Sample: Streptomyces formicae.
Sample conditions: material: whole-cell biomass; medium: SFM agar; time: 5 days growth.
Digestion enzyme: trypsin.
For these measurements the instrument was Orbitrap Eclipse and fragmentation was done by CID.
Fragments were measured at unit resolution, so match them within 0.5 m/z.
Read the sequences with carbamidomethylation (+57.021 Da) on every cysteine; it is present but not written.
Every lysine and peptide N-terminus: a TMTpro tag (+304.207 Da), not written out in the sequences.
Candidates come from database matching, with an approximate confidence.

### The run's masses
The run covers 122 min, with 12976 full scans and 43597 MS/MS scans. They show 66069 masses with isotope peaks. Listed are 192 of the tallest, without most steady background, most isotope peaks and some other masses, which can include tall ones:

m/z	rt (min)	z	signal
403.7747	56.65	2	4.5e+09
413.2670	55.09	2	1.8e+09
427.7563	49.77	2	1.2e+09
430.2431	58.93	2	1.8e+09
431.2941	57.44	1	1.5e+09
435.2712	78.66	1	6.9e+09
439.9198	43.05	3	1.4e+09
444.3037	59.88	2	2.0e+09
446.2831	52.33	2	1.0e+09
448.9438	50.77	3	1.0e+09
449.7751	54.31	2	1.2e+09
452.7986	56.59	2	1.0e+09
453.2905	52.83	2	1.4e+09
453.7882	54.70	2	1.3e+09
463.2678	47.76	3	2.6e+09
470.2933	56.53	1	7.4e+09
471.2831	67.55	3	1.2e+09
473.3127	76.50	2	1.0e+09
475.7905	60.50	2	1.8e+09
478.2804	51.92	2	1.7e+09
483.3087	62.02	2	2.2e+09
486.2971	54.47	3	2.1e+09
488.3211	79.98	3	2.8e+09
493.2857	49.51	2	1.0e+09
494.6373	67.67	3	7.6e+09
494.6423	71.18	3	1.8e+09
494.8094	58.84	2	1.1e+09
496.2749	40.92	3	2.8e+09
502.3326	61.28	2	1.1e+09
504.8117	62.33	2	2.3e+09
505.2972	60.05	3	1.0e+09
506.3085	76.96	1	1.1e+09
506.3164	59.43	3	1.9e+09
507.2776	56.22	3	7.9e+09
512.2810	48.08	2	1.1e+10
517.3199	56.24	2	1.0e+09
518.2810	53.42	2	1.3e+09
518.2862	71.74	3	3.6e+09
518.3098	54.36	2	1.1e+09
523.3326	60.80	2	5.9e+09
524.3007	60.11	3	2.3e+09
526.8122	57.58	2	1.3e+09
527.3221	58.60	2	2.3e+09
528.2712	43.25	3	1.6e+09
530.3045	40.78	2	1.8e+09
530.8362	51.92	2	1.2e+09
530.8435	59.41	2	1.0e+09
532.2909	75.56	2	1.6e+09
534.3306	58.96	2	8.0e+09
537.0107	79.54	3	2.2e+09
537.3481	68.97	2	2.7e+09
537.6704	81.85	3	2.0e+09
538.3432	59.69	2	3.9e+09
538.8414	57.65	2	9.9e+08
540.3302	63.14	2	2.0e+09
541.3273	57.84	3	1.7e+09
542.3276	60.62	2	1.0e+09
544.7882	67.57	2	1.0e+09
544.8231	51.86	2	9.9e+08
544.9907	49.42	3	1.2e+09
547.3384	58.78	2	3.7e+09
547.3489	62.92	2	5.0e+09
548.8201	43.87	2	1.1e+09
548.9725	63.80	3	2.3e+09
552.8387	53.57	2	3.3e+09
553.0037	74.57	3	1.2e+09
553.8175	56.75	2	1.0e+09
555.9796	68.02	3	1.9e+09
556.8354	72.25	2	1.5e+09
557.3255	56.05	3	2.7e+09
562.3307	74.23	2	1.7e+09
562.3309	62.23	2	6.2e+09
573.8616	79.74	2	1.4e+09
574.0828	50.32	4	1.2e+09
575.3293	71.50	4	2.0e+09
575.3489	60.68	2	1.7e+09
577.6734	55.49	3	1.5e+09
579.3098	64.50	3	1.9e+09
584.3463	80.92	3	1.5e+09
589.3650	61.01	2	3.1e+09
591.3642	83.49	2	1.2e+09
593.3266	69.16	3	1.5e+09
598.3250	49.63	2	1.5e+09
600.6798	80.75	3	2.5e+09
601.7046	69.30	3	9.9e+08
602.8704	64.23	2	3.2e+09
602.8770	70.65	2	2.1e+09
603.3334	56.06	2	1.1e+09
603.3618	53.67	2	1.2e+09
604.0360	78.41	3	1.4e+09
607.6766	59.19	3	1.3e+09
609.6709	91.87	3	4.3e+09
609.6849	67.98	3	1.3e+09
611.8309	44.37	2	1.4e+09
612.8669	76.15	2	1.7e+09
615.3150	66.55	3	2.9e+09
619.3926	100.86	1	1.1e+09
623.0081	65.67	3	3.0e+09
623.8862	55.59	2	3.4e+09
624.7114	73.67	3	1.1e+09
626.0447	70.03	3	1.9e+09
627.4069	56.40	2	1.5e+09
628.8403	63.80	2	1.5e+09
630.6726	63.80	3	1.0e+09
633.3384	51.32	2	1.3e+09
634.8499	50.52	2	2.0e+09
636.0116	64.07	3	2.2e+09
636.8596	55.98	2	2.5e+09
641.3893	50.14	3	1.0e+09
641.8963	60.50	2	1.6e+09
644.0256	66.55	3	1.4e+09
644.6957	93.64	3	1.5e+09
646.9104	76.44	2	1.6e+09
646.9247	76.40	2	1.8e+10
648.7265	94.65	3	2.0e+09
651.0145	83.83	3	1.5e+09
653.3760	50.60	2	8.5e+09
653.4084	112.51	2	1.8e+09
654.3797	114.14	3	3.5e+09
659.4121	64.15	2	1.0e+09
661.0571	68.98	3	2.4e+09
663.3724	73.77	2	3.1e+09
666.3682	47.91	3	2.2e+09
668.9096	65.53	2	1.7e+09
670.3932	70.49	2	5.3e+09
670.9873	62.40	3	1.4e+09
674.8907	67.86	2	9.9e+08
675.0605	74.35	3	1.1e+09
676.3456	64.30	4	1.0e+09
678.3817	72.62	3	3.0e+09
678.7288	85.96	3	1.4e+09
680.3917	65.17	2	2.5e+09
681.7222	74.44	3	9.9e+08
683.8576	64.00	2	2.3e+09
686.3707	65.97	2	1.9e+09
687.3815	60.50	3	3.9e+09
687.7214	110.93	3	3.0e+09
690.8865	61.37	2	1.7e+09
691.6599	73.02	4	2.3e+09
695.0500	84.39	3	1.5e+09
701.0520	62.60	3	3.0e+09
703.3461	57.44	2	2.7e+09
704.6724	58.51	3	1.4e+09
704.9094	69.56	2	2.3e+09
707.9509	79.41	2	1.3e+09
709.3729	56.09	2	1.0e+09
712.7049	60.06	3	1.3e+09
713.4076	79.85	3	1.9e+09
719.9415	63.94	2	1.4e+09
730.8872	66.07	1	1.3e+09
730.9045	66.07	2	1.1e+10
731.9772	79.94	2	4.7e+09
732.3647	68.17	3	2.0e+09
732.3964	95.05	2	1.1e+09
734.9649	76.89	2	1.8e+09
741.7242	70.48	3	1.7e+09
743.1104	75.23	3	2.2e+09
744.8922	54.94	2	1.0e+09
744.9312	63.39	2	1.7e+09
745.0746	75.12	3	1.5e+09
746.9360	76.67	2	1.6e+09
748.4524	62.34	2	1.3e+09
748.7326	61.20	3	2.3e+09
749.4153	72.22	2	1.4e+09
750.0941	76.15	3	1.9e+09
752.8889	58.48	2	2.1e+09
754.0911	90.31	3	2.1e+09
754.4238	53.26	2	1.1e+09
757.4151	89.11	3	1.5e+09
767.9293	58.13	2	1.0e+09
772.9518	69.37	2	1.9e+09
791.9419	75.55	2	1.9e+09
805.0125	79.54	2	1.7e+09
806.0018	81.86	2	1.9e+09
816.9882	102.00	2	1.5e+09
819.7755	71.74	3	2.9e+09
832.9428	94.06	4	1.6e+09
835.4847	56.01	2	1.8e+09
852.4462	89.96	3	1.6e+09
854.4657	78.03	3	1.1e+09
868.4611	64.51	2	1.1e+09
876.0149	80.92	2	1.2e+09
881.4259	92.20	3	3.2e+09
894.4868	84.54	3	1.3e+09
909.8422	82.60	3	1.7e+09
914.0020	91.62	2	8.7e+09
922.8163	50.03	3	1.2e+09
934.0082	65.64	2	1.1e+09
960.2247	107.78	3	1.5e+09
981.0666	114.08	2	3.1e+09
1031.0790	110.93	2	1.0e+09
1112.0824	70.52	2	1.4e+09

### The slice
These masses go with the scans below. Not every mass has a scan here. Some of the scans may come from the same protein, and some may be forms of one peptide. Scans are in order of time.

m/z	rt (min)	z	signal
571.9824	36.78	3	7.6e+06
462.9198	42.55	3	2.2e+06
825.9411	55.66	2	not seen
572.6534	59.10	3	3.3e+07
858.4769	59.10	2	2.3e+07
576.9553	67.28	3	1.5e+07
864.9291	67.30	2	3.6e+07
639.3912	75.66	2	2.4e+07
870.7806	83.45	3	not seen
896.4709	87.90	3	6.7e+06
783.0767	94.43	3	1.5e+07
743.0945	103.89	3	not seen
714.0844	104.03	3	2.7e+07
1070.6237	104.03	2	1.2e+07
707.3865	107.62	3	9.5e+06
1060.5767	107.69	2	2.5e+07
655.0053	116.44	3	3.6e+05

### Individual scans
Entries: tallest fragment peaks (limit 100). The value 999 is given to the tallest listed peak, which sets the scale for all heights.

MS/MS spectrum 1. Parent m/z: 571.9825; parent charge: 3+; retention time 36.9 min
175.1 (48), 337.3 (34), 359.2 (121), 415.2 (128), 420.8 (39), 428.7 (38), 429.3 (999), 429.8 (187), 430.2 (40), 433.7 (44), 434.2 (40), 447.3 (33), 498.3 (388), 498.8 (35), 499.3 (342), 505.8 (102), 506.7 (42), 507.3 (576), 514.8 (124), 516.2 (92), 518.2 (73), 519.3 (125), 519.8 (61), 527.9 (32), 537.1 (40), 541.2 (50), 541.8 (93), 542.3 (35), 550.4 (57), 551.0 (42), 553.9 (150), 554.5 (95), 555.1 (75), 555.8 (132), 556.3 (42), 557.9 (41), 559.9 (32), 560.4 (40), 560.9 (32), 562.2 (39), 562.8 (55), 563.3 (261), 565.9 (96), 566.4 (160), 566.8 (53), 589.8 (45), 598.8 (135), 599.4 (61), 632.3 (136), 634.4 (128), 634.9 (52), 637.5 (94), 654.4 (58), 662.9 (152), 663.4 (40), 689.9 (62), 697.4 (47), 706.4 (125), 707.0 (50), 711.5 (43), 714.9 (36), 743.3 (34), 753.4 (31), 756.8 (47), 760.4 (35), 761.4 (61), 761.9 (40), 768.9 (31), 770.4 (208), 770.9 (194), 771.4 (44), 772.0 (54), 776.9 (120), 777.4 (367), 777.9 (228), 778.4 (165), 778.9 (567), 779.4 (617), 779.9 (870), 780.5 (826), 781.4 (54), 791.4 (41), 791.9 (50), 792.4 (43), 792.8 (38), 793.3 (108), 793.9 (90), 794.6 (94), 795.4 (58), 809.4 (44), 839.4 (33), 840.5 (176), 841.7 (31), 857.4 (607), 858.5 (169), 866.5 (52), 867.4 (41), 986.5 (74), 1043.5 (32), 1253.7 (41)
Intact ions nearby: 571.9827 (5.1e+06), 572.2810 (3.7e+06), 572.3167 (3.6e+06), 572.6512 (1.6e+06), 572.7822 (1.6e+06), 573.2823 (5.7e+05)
Candidate peptides:
  RPLGEPQNAGSQR, probability 99%
Source protein: Alkanesulfonate monooxygenase (KY5_1431, A0A291Q419)
Matched peaks: 175.1 y1, 429.3 y8(2+) or b5(2+), 447.3 y4, 518.2 y5, 541.8 b7(2+), 566.4 p-18(3+), 598.8 b8(2+), 632.3 y6, 634.4 b9(2+), 662.9 b10(2+), 706.4 b11(2+), 711.5 b4-17, 760.4 y7, 770.4 b12(2+), 840.5 b5-17 or y8-17, 857.4 y8 or b5, 986.5 y9, 1043.5 y10, 1253.7 y12

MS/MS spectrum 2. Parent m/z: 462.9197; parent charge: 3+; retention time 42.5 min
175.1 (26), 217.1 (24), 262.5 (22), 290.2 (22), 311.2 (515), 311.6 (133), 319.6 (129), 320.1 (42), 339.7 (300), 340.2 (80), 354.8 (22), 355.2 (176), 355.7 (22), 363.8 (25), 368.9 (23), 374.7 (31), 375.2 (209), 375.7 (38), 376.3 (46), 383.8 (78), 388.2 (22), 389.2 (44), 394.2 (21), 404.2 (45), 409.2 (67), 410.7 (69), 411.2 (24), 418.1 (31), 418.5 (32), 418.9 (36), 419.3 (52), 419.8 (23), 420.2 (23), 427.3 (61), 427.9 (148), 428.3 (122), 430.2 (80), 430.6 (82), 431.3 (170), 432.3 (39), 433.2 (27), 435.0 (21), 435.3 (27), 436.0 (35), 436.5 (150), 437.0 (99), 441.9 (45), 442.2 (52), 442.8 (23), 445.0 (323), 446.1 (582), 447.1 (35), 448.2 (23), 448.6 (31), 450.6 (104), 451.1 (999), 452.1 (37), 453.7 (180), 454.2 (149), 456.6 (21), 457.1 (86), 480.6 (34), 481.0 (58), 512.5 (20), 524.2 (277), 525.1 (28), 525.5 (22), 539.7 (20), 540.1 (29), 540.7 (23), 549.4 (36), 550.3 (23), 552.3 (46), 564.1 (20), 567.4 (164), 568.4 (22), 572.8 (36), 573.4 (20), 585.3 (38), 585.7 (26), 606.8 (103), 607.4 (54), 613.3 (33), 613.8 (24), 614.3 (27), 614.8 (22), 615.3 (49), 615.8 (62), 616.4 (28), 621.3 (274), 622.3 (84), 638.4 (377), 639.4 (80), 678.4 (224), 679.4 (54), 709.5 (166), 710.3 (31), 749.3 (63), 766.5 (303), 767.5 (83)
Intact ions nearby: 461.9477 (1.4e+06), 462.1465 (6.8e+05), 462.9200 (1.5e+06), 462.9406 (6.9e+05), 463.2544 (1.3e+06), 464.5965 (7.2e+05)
Candidate peptides:
  VYAAGPPHDR, probability 99%
Source protein: Putative cytochrome P450 hydroxylase (KY5_6284c, A0A291QI91)
Matched peaks: 175.1 y1, 290.2 y2, 311.2 y5(2+), 339.7 y6(2+), 375.2 y7(2+), 404.2 b1, 427.3 y3, 457.1 p-18(3+), 524.2 y4, 525.1 y4 13C, 567.4 b2, 568.4 b2 13C, 606.8 b9(2+), 621.3 y5, 622.3 y5 13C, 638.4 b3, 639.4 b3 13C, 678.4 y6, 679.4 y6 13C, 709.5 b4, 710.3 b4 13C, 749.3 y7, 766.5 b5, 767.5 b5 13C

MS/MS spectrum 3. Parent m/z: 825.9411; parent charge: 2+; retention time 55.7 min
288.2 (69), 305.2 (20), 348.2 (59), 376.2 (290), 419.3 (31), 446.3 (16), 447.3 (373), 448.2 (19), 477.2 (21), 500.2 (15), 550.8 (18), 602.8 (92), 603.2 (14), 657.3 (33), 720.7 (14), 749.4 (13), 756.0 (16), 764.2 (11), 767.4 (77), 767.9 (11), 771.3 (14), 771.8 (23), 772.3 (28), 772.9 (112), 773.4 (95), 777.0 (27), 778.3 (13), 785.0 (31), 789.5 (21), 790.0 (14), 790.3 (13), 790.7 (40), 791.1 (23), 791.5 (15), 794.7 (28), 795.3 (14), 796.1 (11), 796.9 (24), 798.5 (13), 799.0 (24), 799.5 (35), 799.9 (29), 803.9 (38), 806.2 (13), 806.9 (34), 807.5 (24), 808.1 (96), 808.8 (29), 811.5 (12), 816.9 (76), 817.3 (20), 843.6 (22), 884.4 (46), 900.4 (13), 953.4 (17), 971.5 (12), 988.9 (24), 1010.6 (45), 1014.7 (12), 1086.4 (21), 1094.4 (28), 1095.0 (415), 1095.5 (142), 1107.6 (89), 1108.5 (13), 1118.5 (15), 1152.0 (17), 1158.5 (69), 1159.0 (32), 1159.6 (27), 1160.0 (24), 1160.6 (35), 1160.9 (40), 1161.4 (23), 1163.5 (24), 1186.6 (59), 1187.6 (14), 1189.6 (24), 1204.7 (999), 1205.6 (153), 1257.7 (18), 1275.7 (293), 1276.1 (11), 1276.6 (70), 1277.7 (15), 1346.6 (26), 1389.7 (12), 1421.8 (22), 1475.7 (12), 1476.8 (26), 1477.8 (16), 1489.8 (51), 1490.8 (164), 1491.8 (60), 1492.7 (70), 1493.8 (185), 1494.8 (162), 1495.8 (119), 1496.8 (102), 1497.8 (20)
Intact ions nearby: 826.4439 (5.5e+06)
Candidate peptides:
  AAPPGGESFATVSR, probability 99%
Source protein: Phosphoglycerate mutase family (KY5_2358c, A0A291Q780)
Matched peaks: 348.2 a1, 376.2 b1, 419.3 a2, 447.3 b2, 448.2 b2 13C, 477.2 y9(2+), 602.8 y12(2+), 767.4 y7, 816.9 p-18(2+), 884.4 b7, 971.5 b8, 1010.6 y10, 1107.6 y11, 1108.5 y11 13C, 1186.6 y12-18, 1189.6 b10, 1204.7 y12, 1205.6 y12 13C, 1275.7 y13, 1389.7 b12, 1476.8 b13, 1477.8 b13 13C

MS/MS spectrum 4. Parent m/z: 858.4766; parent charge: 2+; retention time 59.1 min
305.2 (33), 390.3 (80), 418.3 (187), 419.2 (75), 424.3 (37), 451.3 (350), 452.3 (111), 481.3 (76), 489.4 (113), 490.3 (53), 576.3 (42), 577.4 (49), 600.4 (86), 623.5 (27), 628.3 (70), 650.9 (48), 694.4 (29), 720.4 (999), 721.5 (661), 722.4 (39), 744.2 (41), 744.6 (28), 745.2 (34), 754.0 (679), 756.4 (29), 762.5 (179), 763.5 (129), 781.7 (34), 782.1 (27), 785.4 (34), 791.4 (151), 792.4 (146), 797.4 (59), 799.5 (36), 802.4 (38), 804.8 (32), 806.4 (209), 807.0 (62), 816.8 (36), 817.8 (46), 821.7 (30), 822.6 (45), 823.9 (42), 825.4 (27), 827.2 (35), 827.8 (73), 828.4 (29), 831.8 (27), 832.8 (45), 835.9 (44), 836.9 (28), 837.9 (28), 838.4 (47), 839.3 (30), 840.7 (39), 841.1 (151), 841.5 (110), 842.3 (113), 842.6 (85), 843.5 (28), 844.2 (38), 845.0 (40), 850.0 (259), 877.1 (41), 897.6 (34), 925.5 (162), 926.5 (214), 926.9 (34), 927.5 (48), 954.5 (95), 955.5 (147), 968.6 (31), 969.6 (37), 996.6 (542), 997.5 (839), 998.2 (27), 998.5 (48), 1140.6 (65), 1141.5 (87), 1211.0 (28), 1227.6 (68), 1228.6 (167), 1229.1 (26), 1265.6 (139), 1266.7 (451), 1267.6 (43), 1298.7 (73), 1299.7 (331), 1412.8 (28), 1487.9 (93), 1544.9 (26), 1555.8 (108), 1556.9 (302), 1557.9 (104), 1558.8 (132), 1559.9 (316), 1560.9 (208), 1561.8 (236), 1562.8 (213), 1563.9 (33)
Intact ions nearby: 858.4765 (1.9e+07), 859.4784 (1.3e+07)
Candidate peptides:
  LASGEYAPGDK, probability 99%
Source protein: ADP-ribose pyrophosphatase (KY5_4389c, A0A291QD30)
Matched peaks: 390.3 a1, 418.3 b1, 451.3 y1, 452.3 y1 13C, 489.4 b2, 576.3 b3, 623.5 y3, 720.4 y4, 762.5 b5, 791.4 y5, 925.5 b6, 954.5 y6, 968.6 a7, 996.6 b7, 1140.6 y8, 1227.6 y9, 1265.6 b10, 1298.7 y10

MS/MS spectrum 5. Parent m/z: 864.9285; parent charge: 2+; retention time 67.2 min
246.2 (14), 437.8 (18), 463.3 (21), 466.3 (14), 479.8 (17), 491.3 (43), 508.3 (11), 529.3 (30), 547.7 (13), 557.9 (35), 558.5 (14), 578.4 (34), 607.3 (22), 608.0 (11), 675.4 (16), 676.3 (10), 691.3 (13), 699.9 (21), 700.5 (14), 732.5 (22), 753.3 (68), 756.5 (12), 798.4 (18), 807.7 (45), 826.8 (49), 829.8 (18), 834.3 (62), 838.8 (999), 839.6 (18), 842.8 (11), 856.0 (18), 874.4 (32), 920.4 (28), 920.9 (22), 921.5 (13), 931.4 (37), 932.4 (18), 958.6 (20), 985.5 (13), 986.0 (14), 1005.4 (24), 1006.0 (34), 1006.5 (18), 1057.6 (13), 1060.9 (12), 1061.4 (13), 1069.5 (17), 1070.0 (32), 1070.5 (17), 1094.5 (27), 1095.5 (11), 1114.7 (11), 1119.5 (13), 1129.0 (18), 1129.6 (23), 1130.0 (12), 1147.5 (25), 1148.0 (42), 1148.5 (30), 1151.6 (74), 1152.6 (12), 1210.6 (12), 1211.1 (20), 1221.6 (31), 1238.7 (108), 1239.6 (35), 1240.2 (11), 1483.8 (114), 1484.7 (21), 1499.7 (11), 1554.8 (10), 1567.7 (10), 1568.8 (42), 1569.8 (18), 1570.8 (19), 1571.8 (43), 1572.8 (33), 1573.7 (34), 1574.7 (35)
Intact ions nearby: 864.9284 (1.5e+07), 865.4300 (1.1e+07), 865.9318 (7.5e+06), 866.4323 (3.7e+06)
Candidate peptides:
  WSPSASTAEFDAR, probability 90%
Source protein: Phosphoglycerate mutase family (KY5_2358c, A0A291Q780)
Matched peaks: 463.3 a1, 508.3 y4, 578.4 b2, 920.4 b6, 1151.6 y11, 1152.6 y11 13C, 1221.6 b9, 1238.7 y12, 1239.6 y12 13C, 1483.8 b11, 1484.7 b11 13C

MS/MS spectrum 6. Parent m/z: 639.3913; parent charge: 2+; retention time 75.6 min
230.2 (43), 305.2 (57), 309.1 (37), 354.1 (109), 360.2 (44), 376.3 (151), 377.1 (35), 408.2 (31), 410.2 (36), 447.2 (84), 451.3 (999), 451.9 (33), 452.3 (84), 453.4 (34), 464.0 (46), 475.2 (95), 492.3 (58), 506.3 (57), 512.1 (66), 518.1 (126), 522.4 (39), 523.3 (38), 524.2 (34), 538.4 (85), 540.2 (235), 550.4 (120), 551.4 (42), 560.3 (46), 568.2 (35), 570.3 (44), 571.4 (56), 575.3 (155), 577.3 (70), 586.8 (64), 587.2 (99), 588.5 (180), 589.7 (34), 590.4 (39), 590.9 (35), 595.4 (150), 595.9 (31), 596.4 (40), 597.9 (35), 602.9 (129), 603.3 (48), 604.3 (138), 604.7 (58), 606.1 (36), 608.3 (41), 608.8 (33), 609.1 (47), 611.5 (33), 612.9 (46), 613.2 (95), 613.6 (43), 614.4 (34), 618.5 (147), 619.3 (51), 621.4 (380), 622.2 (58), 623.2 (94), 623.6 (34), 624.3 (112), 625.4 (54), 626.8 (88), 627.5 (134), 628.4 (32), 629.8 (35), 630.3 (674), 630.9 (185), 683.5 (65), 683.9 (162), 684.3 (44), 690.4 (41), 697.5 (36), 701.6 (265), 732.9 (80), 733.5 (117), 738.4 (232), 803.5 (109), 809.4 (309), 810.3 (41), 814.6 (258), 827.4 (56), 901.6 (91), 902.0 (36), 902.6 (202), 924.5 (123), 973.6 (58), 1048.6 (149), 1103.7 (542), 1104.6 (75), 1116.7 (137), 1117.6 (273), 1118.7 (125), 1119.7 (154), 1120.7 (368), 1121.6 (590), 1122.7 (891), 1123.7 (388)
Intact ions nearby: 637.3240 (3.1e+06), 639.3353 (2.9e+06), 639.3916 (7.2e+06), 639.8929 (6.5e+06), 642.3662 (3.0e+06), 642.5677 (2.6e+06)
Candidate peptides:
  AVLLLSSDR, probability 99%
Source protein: ATP synthase gamma chain (atpG, A0A291QG19)
Matched peaks: 376.3 b1, 447.2 y4-17 or a2, 475.2 b2, 560.3 y5-17, 577.3 y5, 588.5 b3, 630.3 p-18(2+), 683.5 b4-18, 690.4 y6, 701.6 b4, 803.5 y7, 814.6 b5, 901.6 b6, 902.6 y8, 1103.7 b8, 1104.6 b8 13C

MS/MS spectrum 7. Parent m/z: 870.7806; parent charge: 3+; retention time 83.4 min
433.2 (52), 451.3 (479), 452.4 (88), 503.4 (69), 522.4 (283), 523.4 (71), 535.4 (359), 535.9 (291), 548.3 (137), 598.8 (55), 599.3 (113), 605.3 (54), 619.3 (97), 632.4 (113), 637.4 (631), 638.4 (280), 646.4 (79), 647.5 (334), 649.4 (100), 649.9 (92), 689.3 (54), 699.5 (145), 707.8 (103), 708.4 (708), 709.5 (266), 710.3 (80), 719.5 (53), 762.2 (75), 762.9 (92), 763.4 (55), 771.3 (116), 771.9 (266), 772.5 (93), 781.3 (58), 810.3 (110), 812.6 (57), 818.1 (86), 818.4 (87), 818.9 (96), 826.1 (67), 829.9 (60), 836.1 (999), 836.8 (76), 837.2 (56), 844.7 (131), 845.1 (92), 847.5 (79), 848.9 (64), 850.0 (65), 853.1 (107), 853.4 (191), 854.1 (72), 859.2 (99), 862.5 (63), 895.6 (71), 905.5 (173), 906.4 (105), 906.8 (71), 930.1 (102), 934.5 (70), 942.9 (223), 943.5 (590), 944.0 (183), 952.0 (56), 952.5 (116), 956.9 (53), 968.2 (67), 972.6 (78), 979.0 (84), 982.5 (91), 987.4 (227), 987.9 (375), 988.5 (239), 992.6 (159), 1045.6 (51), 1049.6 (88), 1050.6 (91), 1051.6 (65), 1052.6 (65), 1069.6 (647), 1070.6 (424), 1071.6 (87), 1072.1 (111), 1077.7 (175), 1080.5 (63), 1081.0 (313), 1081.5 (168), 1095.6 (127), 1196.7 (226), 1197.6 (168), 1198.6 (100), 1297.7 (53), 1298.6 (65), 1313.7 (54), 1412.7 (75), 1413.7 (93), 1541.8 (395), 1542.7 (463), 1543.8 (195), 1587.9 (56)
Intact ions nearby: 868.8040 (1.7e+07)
Candidate peptides:
  VVESWSGFTDEPTYADAK, probability 99%
Source protein: ATP synthase gamma chain (atpG, A0A291QG19)
Matched peaks: 451.3 y1, 452.4 y1 13C, 503.4 b2, 522.4 y2, 523.4 y2 13C, 535.4 y7(2+), 632.4 b3, 637.4 y3, 638.4 y3 13C, 649.4 b9(2+), 707.8 y10(2+), 708.4 y4, 709.5 y4 13C, 719.5 b4, 771.9 b11(2+), 781.3 y11(2+), 853.4 y13(2+) or y5-18, 905.5 b5, 906.4 b5 13C, 952.0 b14(2+), 972.6 y6, 987.9 b15(2+), 992.6 b6, 1049.6 b7, 1069.6 y7, 1070.6 y7 13C, 1081.0 b17(2+), 1196.7 b8, 1197.6 b8 13C, 1198.6 y8, 1297.7 b9, 1313.7 y9, 1412.7 b10, 1541.8 b11, 1542.7 b11 13C

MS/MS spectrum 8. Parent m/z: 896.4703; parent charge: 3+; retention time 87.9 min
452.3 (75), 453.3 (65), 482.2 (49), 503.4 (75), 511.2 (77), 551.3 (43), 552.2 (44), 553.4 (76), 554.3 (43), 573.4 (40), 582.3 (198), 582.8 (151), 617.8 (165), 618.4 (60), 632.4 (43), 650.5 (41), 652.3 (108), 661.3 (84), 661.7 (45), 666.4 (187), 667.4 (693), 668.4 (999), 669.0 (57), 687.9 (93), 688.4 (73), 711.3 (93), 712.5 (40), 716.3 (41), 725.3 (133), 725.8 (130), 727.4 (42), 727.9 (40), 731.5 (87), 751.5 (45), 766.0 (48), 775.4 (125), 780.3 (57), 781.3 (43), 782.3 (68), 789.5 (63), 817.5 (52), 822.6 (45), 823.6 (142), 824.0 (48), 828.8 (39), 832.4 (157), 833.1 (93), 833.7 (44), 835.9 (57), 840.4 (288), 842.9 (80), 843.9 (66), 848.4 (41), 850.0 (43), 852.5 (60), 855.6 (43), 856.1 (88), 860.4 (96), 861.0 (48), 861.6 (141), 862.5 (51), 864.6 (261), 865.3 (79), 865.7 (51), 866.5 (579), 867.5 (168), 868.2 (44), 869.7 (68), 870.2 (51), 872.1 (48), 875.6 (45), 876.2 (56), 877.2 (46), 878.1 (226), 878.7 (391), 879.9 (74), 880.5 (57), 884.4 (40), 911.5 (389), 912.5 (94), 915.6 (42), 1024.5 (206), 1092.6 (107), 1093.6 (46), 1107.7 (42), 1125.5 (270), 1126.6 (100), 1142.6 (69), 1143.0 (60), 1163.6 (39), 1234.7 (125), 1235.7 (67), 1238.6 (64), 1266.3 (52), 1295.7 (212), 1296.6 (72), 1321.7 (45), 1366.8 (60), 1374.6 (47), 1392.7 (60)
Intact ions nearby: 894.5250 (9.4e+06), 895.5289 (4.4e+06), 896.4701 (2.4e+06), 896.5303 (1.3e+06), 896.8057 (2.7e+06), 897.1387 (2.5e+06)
Candidate peptides:
  VVFTDPEAASAGLTLAEAEAAGHR, probability 99%
Source protein: PF00070 family, FAD-dependent NAD(P)-disulfide oxidoreductase (KY5_7475, A0A291QM00)
Matched peaks: 503.4 b2, 511.2 y5, 582.3 b8(2+), 617.8 b9(2+), 632.4 b3-18, 650.5 b3, 711.3 y7, 712.5 y7 13C, 725.3 b12(2+), 727.4 y15(2+), 751.5 b4, 823.6 b14-18(2+), 832.4 b14(2+), 840.4 y8, 866.5 b5, 867.5 b5 13C, 911.5 y9 or y19(2+), 1024.5 y10 or b18(2+), 1092.6 b7, 1093.6 b7 13C, 1125.5 y11, 1126.6 y11 13C, 1142.6 y23(2+), 1163.6 b8, 1234.7 b9, 1235.7 b9 13C, 1238.6 y12, 1295.7 y13, 1296.6 y13 13C, 1321.7 b10, 1366.8 y14, 1392.7 b11

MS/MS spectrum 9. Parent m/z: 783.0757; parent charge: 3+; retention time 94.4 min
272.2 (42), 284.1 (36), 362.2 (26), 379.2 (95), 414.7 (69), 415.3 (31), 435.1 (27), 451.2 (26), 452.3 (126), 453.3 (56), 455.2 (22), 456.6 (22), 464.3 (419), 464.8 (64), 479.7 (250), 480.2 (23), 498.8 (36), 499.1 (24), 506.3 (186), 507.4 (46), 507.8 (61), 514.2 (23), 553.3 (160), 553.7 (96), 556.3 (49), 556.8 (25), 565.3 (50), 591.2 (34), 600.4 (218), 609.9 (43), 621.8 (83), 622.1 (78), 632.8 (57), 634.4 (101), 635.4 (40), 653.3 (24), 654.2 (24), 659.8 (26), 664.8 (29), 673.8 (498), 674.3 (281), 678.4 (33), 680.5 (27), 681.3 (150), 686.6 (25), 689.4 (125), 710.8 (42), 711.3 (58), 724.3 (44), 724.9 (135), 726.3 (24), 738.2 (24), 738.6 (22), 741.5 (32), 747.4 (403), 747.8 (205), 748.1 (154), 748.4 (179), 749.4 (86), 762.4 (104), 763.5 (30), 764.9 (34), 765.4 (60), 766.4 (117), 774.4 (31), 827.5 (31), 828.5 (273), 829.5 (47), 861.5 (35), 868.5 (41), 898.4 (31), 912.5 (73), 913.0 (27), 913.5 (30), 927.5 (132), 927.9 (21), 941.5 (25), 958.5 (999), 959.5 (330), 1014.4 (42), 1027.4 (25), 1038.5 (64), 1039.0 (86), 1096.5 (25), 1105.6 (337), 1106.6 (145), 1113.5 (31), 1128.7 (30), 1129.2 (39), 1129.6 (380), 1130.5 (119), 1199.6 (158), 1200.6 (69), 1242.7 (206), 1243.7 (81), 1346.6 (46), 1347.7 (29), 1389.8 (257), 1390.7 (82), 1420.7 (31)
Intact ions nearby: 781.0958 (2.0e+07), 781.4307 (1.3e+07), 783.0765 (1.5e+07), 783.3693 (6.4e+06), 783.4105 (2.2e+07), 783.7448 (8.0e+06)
Candidate peptides:
  FNDFVSDIFPVQQPHPR, probability 99%
Source protein: Alkanesulfonate monooxygenase (KY5_1431, A0A291Q419)
Matched peaks: 272.2 y2, 452.3 b1, 464.3 b5(2+), 479.7 y8(2+), 506.3 y4, 507.4 y4 13C, 553.3 y9(2+), 609.9 y10(2+), 621.8 b8(2+), 634.4 y5, 635.4 y5 13C, 681.3 b3, 762.4 y6, 763.5 y6 13C, 828.5 b4, 829.5 b4 13C, 861.5 y7, 927.5 b5, 941.5 y8-17, 958.5 y8, 959.5 y8 13C, 1038.5 b15(2+), 1105.6 y9, 1106.6 y9 13C, 1129.6 b7, 1130.5 b7 13C, 1242.7 b8, 1243.7 b8 13C, 1389.8 b9, 1390.7 b9 13C, 1420.7 y12

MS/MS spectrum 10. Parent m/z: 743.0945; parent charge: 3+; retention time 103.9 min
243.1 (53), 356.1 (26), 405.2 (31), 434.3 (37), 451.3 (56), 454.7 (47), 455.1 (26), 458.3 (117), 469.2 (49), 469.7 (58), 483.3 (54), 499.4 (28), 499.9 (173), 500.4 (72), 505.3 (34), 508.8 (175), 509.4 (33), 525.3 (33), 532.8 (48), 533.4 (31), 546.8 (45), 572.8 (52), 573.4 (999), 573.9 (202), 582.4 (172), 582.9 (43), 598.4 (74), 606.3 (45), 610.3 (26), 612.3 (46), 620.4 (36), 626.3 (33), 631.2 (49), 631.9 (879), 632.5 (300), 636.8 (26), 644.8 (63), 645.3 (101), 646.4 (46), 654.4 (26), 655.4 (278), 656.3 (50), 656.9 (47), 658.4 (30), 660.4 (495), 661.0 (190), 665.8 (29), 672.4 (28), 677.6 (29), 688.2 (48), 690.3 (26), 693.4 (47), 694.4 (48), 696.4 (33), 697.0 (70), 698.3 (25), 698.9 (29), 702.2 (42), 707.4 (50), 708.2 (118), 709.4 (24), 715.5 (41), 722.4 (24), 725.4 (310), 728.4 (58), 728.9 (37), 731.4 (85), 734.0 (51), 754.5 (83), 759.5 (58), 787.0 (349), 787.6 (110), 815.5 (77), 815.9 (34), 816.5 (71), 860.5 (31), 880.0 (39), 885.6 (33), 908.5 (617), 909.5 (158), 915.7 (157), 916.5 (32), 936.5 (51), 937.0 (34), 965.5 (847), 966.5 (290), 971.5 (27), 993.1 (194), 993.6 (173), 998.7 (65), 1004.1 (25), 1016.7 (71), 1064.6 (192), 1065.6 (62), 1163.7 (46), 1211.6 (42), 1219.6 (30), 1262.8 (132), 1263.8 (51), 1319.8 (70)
Candidate peptides:
  EVLLGVTFVGPGVGELIHS, probability 99%
Source protein: PF00070 family, FAD-dependent NAD(P)-disulfide oxidoreductase (KY5_7475, A0A291QM00)
Matched peaks: 243.1 y2, 434.3 b1, 451.3 y4-18, 458.3 b6(2+), 469.2 y4, 483.3 y10(2+), 508.8 b7(2+), 532.8 y11(2+), 533.4 b2, 582.4 b8(2+), 598.4 y5, 606.3 y12(2+), 631.9 b9(2+), 655.4 y6, 656.3 y6 13C, 656.9 y13(2+), 660.4 b10(2+), 731.4 a4, 754.5 y7, 759.5 b4, 787.0 b13(2+), 815.5 b14(2+), 908.5 y9, 909.5 y9 13C, 915.7 b6, 916.5 b6 13C, 965.5 y10, 966.5 y10 13C, 993.1 b17(2+), 998.7 b7-18, 1016.7 b7, 1064.6 y11, 1065.6 y11 13C, 1163.7 b8, 1211.6 y12, 1262.8 b9, 1263.8 b9 13C, 1319.8 b10

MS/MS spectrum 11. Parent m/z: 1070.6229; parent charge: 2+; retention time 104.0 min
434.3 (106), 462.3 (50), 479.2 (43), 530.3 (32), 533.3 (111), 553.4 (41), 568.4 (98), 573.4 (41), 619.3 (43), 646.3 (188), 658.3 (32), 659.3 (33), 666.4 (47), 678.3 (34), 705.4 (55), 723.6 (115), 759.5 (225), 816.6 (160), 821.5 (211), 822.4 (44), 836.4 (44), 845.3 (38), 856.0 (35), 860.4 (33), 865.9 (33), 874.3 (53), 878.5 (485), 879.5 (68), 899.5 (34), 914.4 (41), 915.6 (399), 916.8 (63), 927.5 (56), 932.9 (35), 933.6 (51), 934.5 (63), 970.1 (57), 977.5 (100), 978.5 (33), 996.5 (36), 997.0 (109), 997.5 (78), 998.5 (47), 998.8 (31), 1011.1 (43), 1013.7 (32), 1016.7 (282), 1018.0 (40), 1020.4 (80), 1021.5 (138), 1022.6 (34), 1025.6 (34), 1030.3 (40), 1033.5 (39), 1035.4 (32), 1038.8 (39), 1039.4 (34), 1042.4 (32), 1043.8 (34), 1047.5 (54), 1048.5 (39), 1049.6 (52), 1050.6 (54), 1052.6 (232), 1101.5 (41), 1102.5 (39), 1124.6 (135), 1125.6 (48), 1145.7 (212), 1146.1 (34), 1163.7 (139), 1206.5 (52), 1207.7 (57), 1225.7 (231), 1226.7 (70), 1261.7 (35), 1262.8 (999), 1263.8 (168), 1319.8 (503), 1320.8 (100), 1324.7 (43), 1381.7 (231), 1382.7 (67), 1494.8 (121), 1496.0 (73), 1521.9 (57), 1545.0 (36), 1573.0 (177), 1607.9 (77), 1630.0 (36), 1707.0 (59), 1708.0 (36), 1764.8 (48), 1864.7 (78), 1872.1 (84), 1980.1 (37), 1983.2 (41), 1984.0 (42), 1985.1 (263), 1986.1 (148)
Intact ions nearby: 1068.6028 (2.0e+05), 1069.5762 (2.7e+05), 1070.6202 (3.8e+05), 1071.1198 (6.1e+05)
Compared with scan 10, this peptide measures about 87.03 Da lighter. Shared peaks include that scan's b1, b2, b4, b6, b7, b8, b9 and b10. Moved by the same mass: scan 10's y6 to 568.4 (y5 here), y9 to 821.5 (y8 here), y10 to 878.5 (y9 here), y11 to 977.5 (y10 here), y12 to 1124.6 (y11 here).
Candidate peptides:
  EVLLGVTFVGPGVGELIH, probability 99%
Source protein: PF00070 family, FAD-dependent NAD(P)-disulfide oxidoreductase (KY5_7475, A0A291QM00)
Matched peaks: 434.3 b1, 533.3 b2, 568.4 y5, 646.3 b3, 759.5 b4, 816.6 b5, 821.5 y8, 822.4 y8 13C, 860.4 y9-18, 878.5 y9, 879.5 y9 13C, 915.6 b6, 977.5 y10, 978.5 y10 13C, 1016.7 b7, 1124.6 y11, 1125.6 y11 13C, 1145.7 b8-18, 1163.7 b8, 1207.7 y12-18, 1225.7 y12, 1226.7 y12 13C, 1262.8 b9, 1263.8 b9 13C, 1319.8 b10, 1320.8 b10 13C, 1324.7 y13, 1381.7 y14, 1382.7 y14 13C, 1494.8 y15, 1496.0 y15 13C, 1545.0 a13, 1573.0 b13, 1607.9 y16, 1630.0 b14, 1707.0 y17, 1708.0 y17 13C, 1872.1 b16, 1985.1 b17, 1986.1 b17 13C

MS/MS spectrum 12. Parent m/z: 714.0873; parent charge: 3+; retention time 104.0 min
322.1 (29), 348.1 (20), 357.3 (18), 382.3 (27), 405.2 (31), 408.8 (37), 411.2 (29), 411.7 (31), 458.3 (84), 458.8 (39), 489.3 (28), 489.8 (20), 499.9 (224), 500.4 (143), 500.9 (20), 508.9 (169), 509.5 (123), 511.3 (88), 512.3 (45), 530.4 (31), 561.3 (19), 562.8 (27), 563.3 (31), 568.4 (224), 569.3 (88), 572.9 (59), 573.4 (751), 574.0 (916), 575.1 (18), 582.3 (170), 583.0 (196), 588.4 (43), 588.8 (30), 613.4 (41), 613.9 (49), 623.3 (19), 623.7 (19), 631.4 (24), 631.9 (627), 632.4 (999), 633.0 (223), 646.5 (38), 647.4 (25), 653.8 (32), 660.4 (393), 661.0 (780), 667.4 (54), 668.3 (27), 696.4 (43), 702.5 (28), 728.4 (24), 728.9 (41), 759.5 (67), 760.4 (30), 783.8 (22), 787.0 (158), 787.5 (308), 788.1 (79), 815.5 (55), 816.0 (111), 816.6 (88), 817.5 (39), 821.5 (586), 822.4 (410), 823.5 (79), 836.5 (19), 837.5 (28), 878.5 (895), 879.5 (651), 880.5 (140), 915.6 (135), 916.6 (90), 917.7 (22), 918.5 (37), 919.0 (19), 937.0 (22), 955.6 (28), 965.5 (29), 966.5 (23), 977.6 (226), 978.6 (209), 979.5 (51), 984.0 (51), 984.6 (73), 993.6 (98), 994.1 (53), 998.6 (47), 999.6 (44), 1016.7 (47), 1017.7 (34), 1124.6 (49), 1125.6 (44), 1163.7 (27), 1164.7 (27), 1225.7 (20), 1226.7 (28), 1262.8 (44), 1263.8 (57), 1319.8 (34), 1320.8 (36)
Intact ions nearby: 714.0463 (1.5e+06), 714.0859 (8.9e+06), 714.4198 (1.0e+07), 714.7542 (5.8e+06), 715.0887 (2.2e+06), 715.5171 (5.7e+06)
The same neutral mass as scan 11, at another charge and at about the same time. The peaks in common include scan 11's b9, b10, y5, y8, y9, y10, y11 and y12.
Candidate peptides:
  EVLLGVTFVGPGVGELIH, probability 90%
Source protein: PF00070 family, FAD-dependent NAD(P)-disulfide oxidoreductase (KY5_7475, A0A291QM00)
Matched peaks: 382.3 y3, 458.3 b6(2+), 489.3 y10(2+), 508.9 b7(2+), 511.3 y4, 568.4 y5, 569.3 y5 13C, 613.4 y12(2+), 631.9 b9(2+), 646.5 b3, 660.4 b10(2+), 667.4 y6, 668.3 y6 13C, 759.5 b4, 760.4 b4 13C, 787.0 b13(2+), 816.6 b5, 817.5 b5 13C, 821.5 y8, 878.5 y9, 879.5 y9 13C, 915.6 b6, 916.6 b6 13C, 977.6 y10, 998.6 b7-18, 1016.7 b7, 1017.7 b7 13C, 1124.6 y11, 1125.6 y11 13C, 1163.7 b8, 1225.7 y12, 1262.8 b9, 1319.8 b10

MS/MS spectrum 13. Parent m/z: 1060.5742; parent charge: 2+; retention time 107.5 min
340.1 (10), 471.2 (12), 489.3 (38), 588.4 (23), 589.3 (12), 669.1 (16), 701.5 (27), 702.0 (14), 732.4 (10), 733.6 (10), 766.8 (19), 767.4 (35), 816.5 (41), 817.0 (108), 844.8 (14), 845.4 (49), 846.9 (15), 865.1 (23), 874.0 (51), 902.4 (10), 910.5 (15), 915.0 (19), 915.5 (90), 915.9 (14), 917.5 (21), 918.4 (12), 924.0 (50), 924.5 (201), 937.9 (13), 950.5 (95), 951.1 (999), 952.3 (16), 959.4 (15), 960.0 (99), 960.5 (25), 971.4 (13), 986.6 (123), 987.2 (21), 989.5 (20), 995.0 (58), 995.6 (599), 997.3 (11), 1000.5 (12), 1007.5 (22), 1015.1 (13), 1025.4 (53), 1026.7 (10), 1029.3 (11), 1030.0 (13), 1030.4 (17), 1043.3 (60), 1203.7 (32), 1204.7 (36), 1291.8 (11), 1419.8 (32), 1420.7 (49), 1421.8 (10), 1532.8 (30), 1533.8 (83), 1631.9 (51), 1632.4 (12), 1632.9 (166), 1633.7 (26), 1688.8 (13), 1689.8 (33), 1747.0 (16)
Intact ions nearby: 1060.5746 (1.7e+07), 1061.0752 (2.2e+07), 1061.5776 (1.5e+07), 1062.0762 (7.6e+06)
Candidate peptides:
  QADITQEISEIVGGTAAL, probability 90%
Source protein: ATP synthase gamma chain (atpG, A0A291QG19)
Matched peaks: 489.3 y6, 588.4 y7, 701.5 y8, 816.5 b5-17, 917.5 y10, 918.4 y10 13C, 1203.7 b8, 1419.8 b10, 1532.8 b11, 1631.9 b12

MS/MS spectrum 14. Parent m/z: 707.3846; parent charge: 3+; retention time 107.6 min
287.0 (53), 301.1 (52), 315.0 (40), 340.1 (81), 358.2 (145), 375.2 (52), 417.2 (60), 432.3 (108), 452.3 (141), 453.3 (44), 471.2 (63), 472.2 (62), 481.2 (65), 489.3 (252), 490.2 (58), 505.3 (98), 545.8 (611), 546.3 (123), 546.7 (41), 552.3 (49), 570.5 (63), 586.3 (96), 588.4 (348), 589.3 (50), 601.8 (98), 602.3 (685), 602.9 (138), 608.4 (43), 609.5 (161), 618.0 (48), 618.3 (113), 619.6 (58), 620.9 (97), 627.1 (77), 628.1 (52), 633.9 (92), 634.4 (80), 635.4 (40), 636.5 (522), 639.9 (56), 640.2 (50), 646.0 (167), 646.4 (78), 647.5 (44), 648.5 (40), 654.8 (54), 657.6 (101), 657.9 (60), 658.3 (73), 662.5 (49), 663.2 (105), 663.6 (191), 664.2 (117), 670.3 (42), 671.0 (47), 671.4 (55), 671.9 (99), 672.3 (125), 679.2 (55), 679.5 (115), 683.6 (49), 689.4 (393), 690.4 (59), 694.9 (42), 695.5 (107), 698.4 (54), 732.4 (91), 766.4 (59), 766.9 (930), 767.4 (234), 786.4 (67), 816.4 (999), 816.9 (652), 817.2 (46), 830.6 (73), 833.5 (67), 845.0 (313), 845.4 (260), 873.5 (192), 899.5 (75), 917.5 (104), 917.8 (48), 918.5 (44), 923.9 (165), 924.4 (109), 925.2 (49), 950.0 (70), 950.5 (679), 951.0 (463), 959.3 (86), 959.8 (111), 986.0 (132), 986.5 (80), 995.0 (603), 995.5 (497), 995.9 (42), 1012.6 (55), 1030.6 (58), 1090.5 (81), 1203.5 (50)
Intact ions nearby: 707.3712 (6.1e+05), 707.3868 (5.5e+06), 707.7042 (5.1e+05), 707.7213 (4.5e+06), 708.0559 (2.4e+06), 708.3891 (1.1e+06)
The same neutral mass as scan 13, in a different charge state and at about the same time. The peaks in common include that scan's y6, y7 and y10.
Candidate peptides:
  QADITQEISEIVGGTAAL, probability 99%
Source protein: ATP synthase gamma chain (atpG, A0A291QG19)
Matched peaks: 375.2 y4, 432.3 y5, 471.2 y6-18, 489.3 y6, 490.2 y6 13C, 588.4 y7, 589.3 y7 13C, 602.3 b3-17 or b8(2+), 646.0 b9(2+), 732.4 b4, 766.9 b11(2+), 816.4 b12(2+), 830.6 y9, 833.5 b5, 845.0 b13(2+), 873.5 b14(2+), 917.5 y10, 923.9 b15(2+), 950.5 b16-18(2+), 959.8 b16(2+), 986.0 b17-18(2+), 995.0 b17(2+), 1030.6 y11, 1090.5 b7

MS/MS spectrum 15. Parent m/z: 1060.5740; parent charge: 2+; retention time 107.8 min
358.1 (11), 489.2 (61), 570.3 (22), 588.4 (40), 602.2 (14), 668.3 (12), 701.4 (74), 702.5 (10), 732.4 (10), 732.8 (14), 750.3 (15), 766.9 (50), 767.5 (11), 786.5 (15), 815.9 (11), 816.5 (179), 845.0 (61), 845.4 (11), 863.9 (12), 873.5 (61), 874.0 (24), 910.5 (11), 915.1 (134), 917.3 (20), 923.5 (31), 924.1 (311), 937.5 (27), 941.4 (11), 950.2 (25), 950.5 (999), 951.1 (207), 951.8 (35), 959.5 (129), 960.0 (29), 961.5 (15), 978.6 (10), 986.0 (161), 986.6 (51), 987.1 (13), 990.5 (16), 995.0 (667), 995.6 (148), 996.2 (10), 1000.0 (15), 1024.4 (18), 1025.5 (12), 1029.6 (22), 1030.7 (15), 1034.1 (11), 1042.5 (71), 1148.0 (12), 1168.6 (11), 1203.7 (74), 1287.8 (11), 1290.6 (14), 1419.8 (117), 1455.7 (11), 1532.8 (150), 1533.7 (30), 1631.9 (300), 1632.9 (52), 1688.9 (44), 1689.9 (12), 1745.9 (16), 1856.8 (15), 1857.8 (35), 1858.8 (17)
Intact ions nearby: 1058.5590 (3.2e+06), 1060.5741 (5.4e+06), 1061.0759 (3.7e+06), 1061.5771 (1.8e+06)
Same precursor as scan 13 and at about the same time. The peaks in common include that scan's b8, b10, b11, b12, y6, y7 and y8.
Candidate peptides:
  QADITQEISEIVGGTAAL, probability 99%
Source protein: ATP synthase gamma chain (atpG, A0A291QG19)
Matched peaks: 489.2 y6, 570.3 y7-18, 588.4 y7, 701.4 y8, 702.5 y8 13C, 816.5 b5-17, 1203.7 b8, 1419.8 b10, 1532.8 b11, 1533.7 b11 13C, 1631.9 b12, 1632.9 b12 13C, 1688.9 b13, 1689.9 b13 13C, 1745.9 b14

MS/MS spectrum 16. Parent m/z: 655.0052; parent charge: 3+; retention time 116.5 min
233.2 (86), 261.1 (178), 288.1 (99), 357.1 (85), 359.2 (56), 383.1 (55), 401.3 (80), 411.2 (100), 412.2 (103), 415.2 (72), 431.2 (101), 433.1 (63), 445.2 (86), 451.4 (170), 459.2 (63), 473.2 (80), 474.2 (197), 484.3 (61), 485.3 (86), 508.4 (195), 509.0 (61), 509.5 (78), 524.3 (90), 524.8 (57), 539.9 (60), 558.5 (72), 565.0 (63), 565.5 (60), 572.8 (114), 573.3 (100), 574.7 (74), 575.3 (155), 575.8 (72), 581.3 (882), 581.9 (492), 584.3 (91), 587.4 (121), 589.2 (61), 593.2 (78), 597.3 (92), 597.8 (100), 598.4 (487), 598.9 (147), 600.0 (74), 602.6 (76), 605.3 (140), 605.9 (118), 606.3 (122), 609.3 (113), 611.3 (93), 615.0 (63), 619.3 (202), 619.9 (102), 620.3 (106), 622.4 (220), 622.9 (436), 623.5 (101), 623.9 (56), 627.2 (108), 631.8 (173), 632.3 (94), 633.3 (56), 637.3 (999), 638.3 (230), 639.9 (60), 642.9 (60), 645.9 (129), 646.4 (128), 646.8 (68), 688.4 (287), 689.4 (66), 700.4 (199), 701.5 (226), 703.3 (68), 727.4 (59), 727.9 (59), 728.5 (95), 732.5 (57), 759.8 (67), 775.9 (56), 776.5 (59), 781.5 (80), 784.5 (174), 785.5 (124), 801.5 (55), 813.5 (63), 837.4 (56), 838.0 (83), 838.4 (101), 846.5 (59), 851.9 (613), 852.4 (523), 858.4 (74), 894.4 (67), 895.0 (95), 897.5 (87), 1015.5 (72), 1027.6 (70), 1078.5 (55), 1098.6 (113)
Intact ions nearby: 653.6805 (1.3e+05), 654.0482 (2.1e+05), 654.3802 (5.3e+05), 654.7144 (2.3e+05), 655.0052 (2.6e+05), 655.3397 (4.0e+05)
Candidate peptides: unidentified

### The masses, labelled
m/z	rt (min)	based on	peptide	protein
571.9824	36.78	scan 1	RPLGEPQNAGSQR	Alkanesulfonate monooxygenase (A0A291Q419)
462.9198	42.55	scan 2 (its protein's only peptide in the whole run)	VYAAGPPHDR	Putative cytochrome P450 hydroxylase (A0A291QI91) (rests on one peptide)
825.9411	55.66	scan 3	AAPPGGESFATVSR	Phosphoglycerate mutase family (A0A291Q780)
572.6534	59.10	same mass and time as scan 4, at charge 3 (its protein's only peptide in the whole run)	LASGEYAPGDK	ADP-ribose pyrophosphatase (A0A291QD30) (rests on one peptide)
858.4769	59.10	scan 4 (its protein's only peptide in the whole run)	LASGEYAPGDK	ADP-ribose pyrophosphatase (A0A291QD30) (rests on one peptide)
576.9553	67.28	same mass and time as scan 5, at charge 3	WSPSASTAEFDAR	Phosphoglycerate mutase family (A0A291Q780)
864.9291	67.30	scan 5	WSPSASTAEFDAR	Phosphoglycerate mutase family (A0A291Q780)
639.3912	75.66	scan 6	AVLLLSSDR	atpG
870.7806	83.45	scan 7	VVESWSGFTDEPTYADAK	atpG
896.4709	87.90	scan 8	VVFTDPEAASAGLTLAEAEAAGHR	PF00070 family, FAD-dependent NAD(P)-disulfide oxidoreductase (A0A291QM00)
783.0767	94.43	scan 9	FNDFVSDIFPVQQPHPR	Alkanesulfonate monooxygenase (A0A291Q419)
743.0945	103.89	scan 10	EVLLGVTFVGPGVGELIHS	PF00070 family, FAD-dependent NAD(P)-disulfide oxidoreductase (A0A291QM00)
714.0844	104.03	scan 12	EVLLGVTFVGPGVGELIH	PF00070 family, FAD-dependent NAD(P)-disulfide oxidoreductase (A0A291QM00)
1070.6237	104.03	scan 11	EVLLGVTFVGPGVGELIH	PF00070 family, FAD-dependent NAD(P)-disulfide oxidoreductase (A0A291QM00)
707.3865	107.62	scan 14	QADITQEISEIVGGTAAL	atpG
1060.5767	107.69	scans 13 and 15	QADITQEISEIVGGTAAL	atpG
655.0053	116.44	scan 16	not assigned	-

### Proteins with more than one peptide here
- Scans 1 and 9: 2 peptides of Alkanesulfonate monooxygenase (KY5_1431, A0A291Q419). These scans cover residues 156-172 and 264-276 of its 364 residues.
- Scans 3 and 5: 2 peptides of Phosphoglycerate mutase family (KY5_2358c, A0A291Q780). These scans cover residues 140-152 and 328-341 of its 416 residues.
- Scans 6, 7, 13, 14 and 15: 3 peptides of ATP synthase gamma chain (atpG, A0A291QG19). These scans cover residues 78-86, 134-151 and 279-296 of its 305 residues.
- Scans 8, 10, 11 and 12: 3 peptides of PF00070 family, FAD-dependent NAD(P)-disulfide oxidoreductase (KY5_7475, A0A291QM00). These scans cover residues 362-385 and 419-437 of its 474 residues.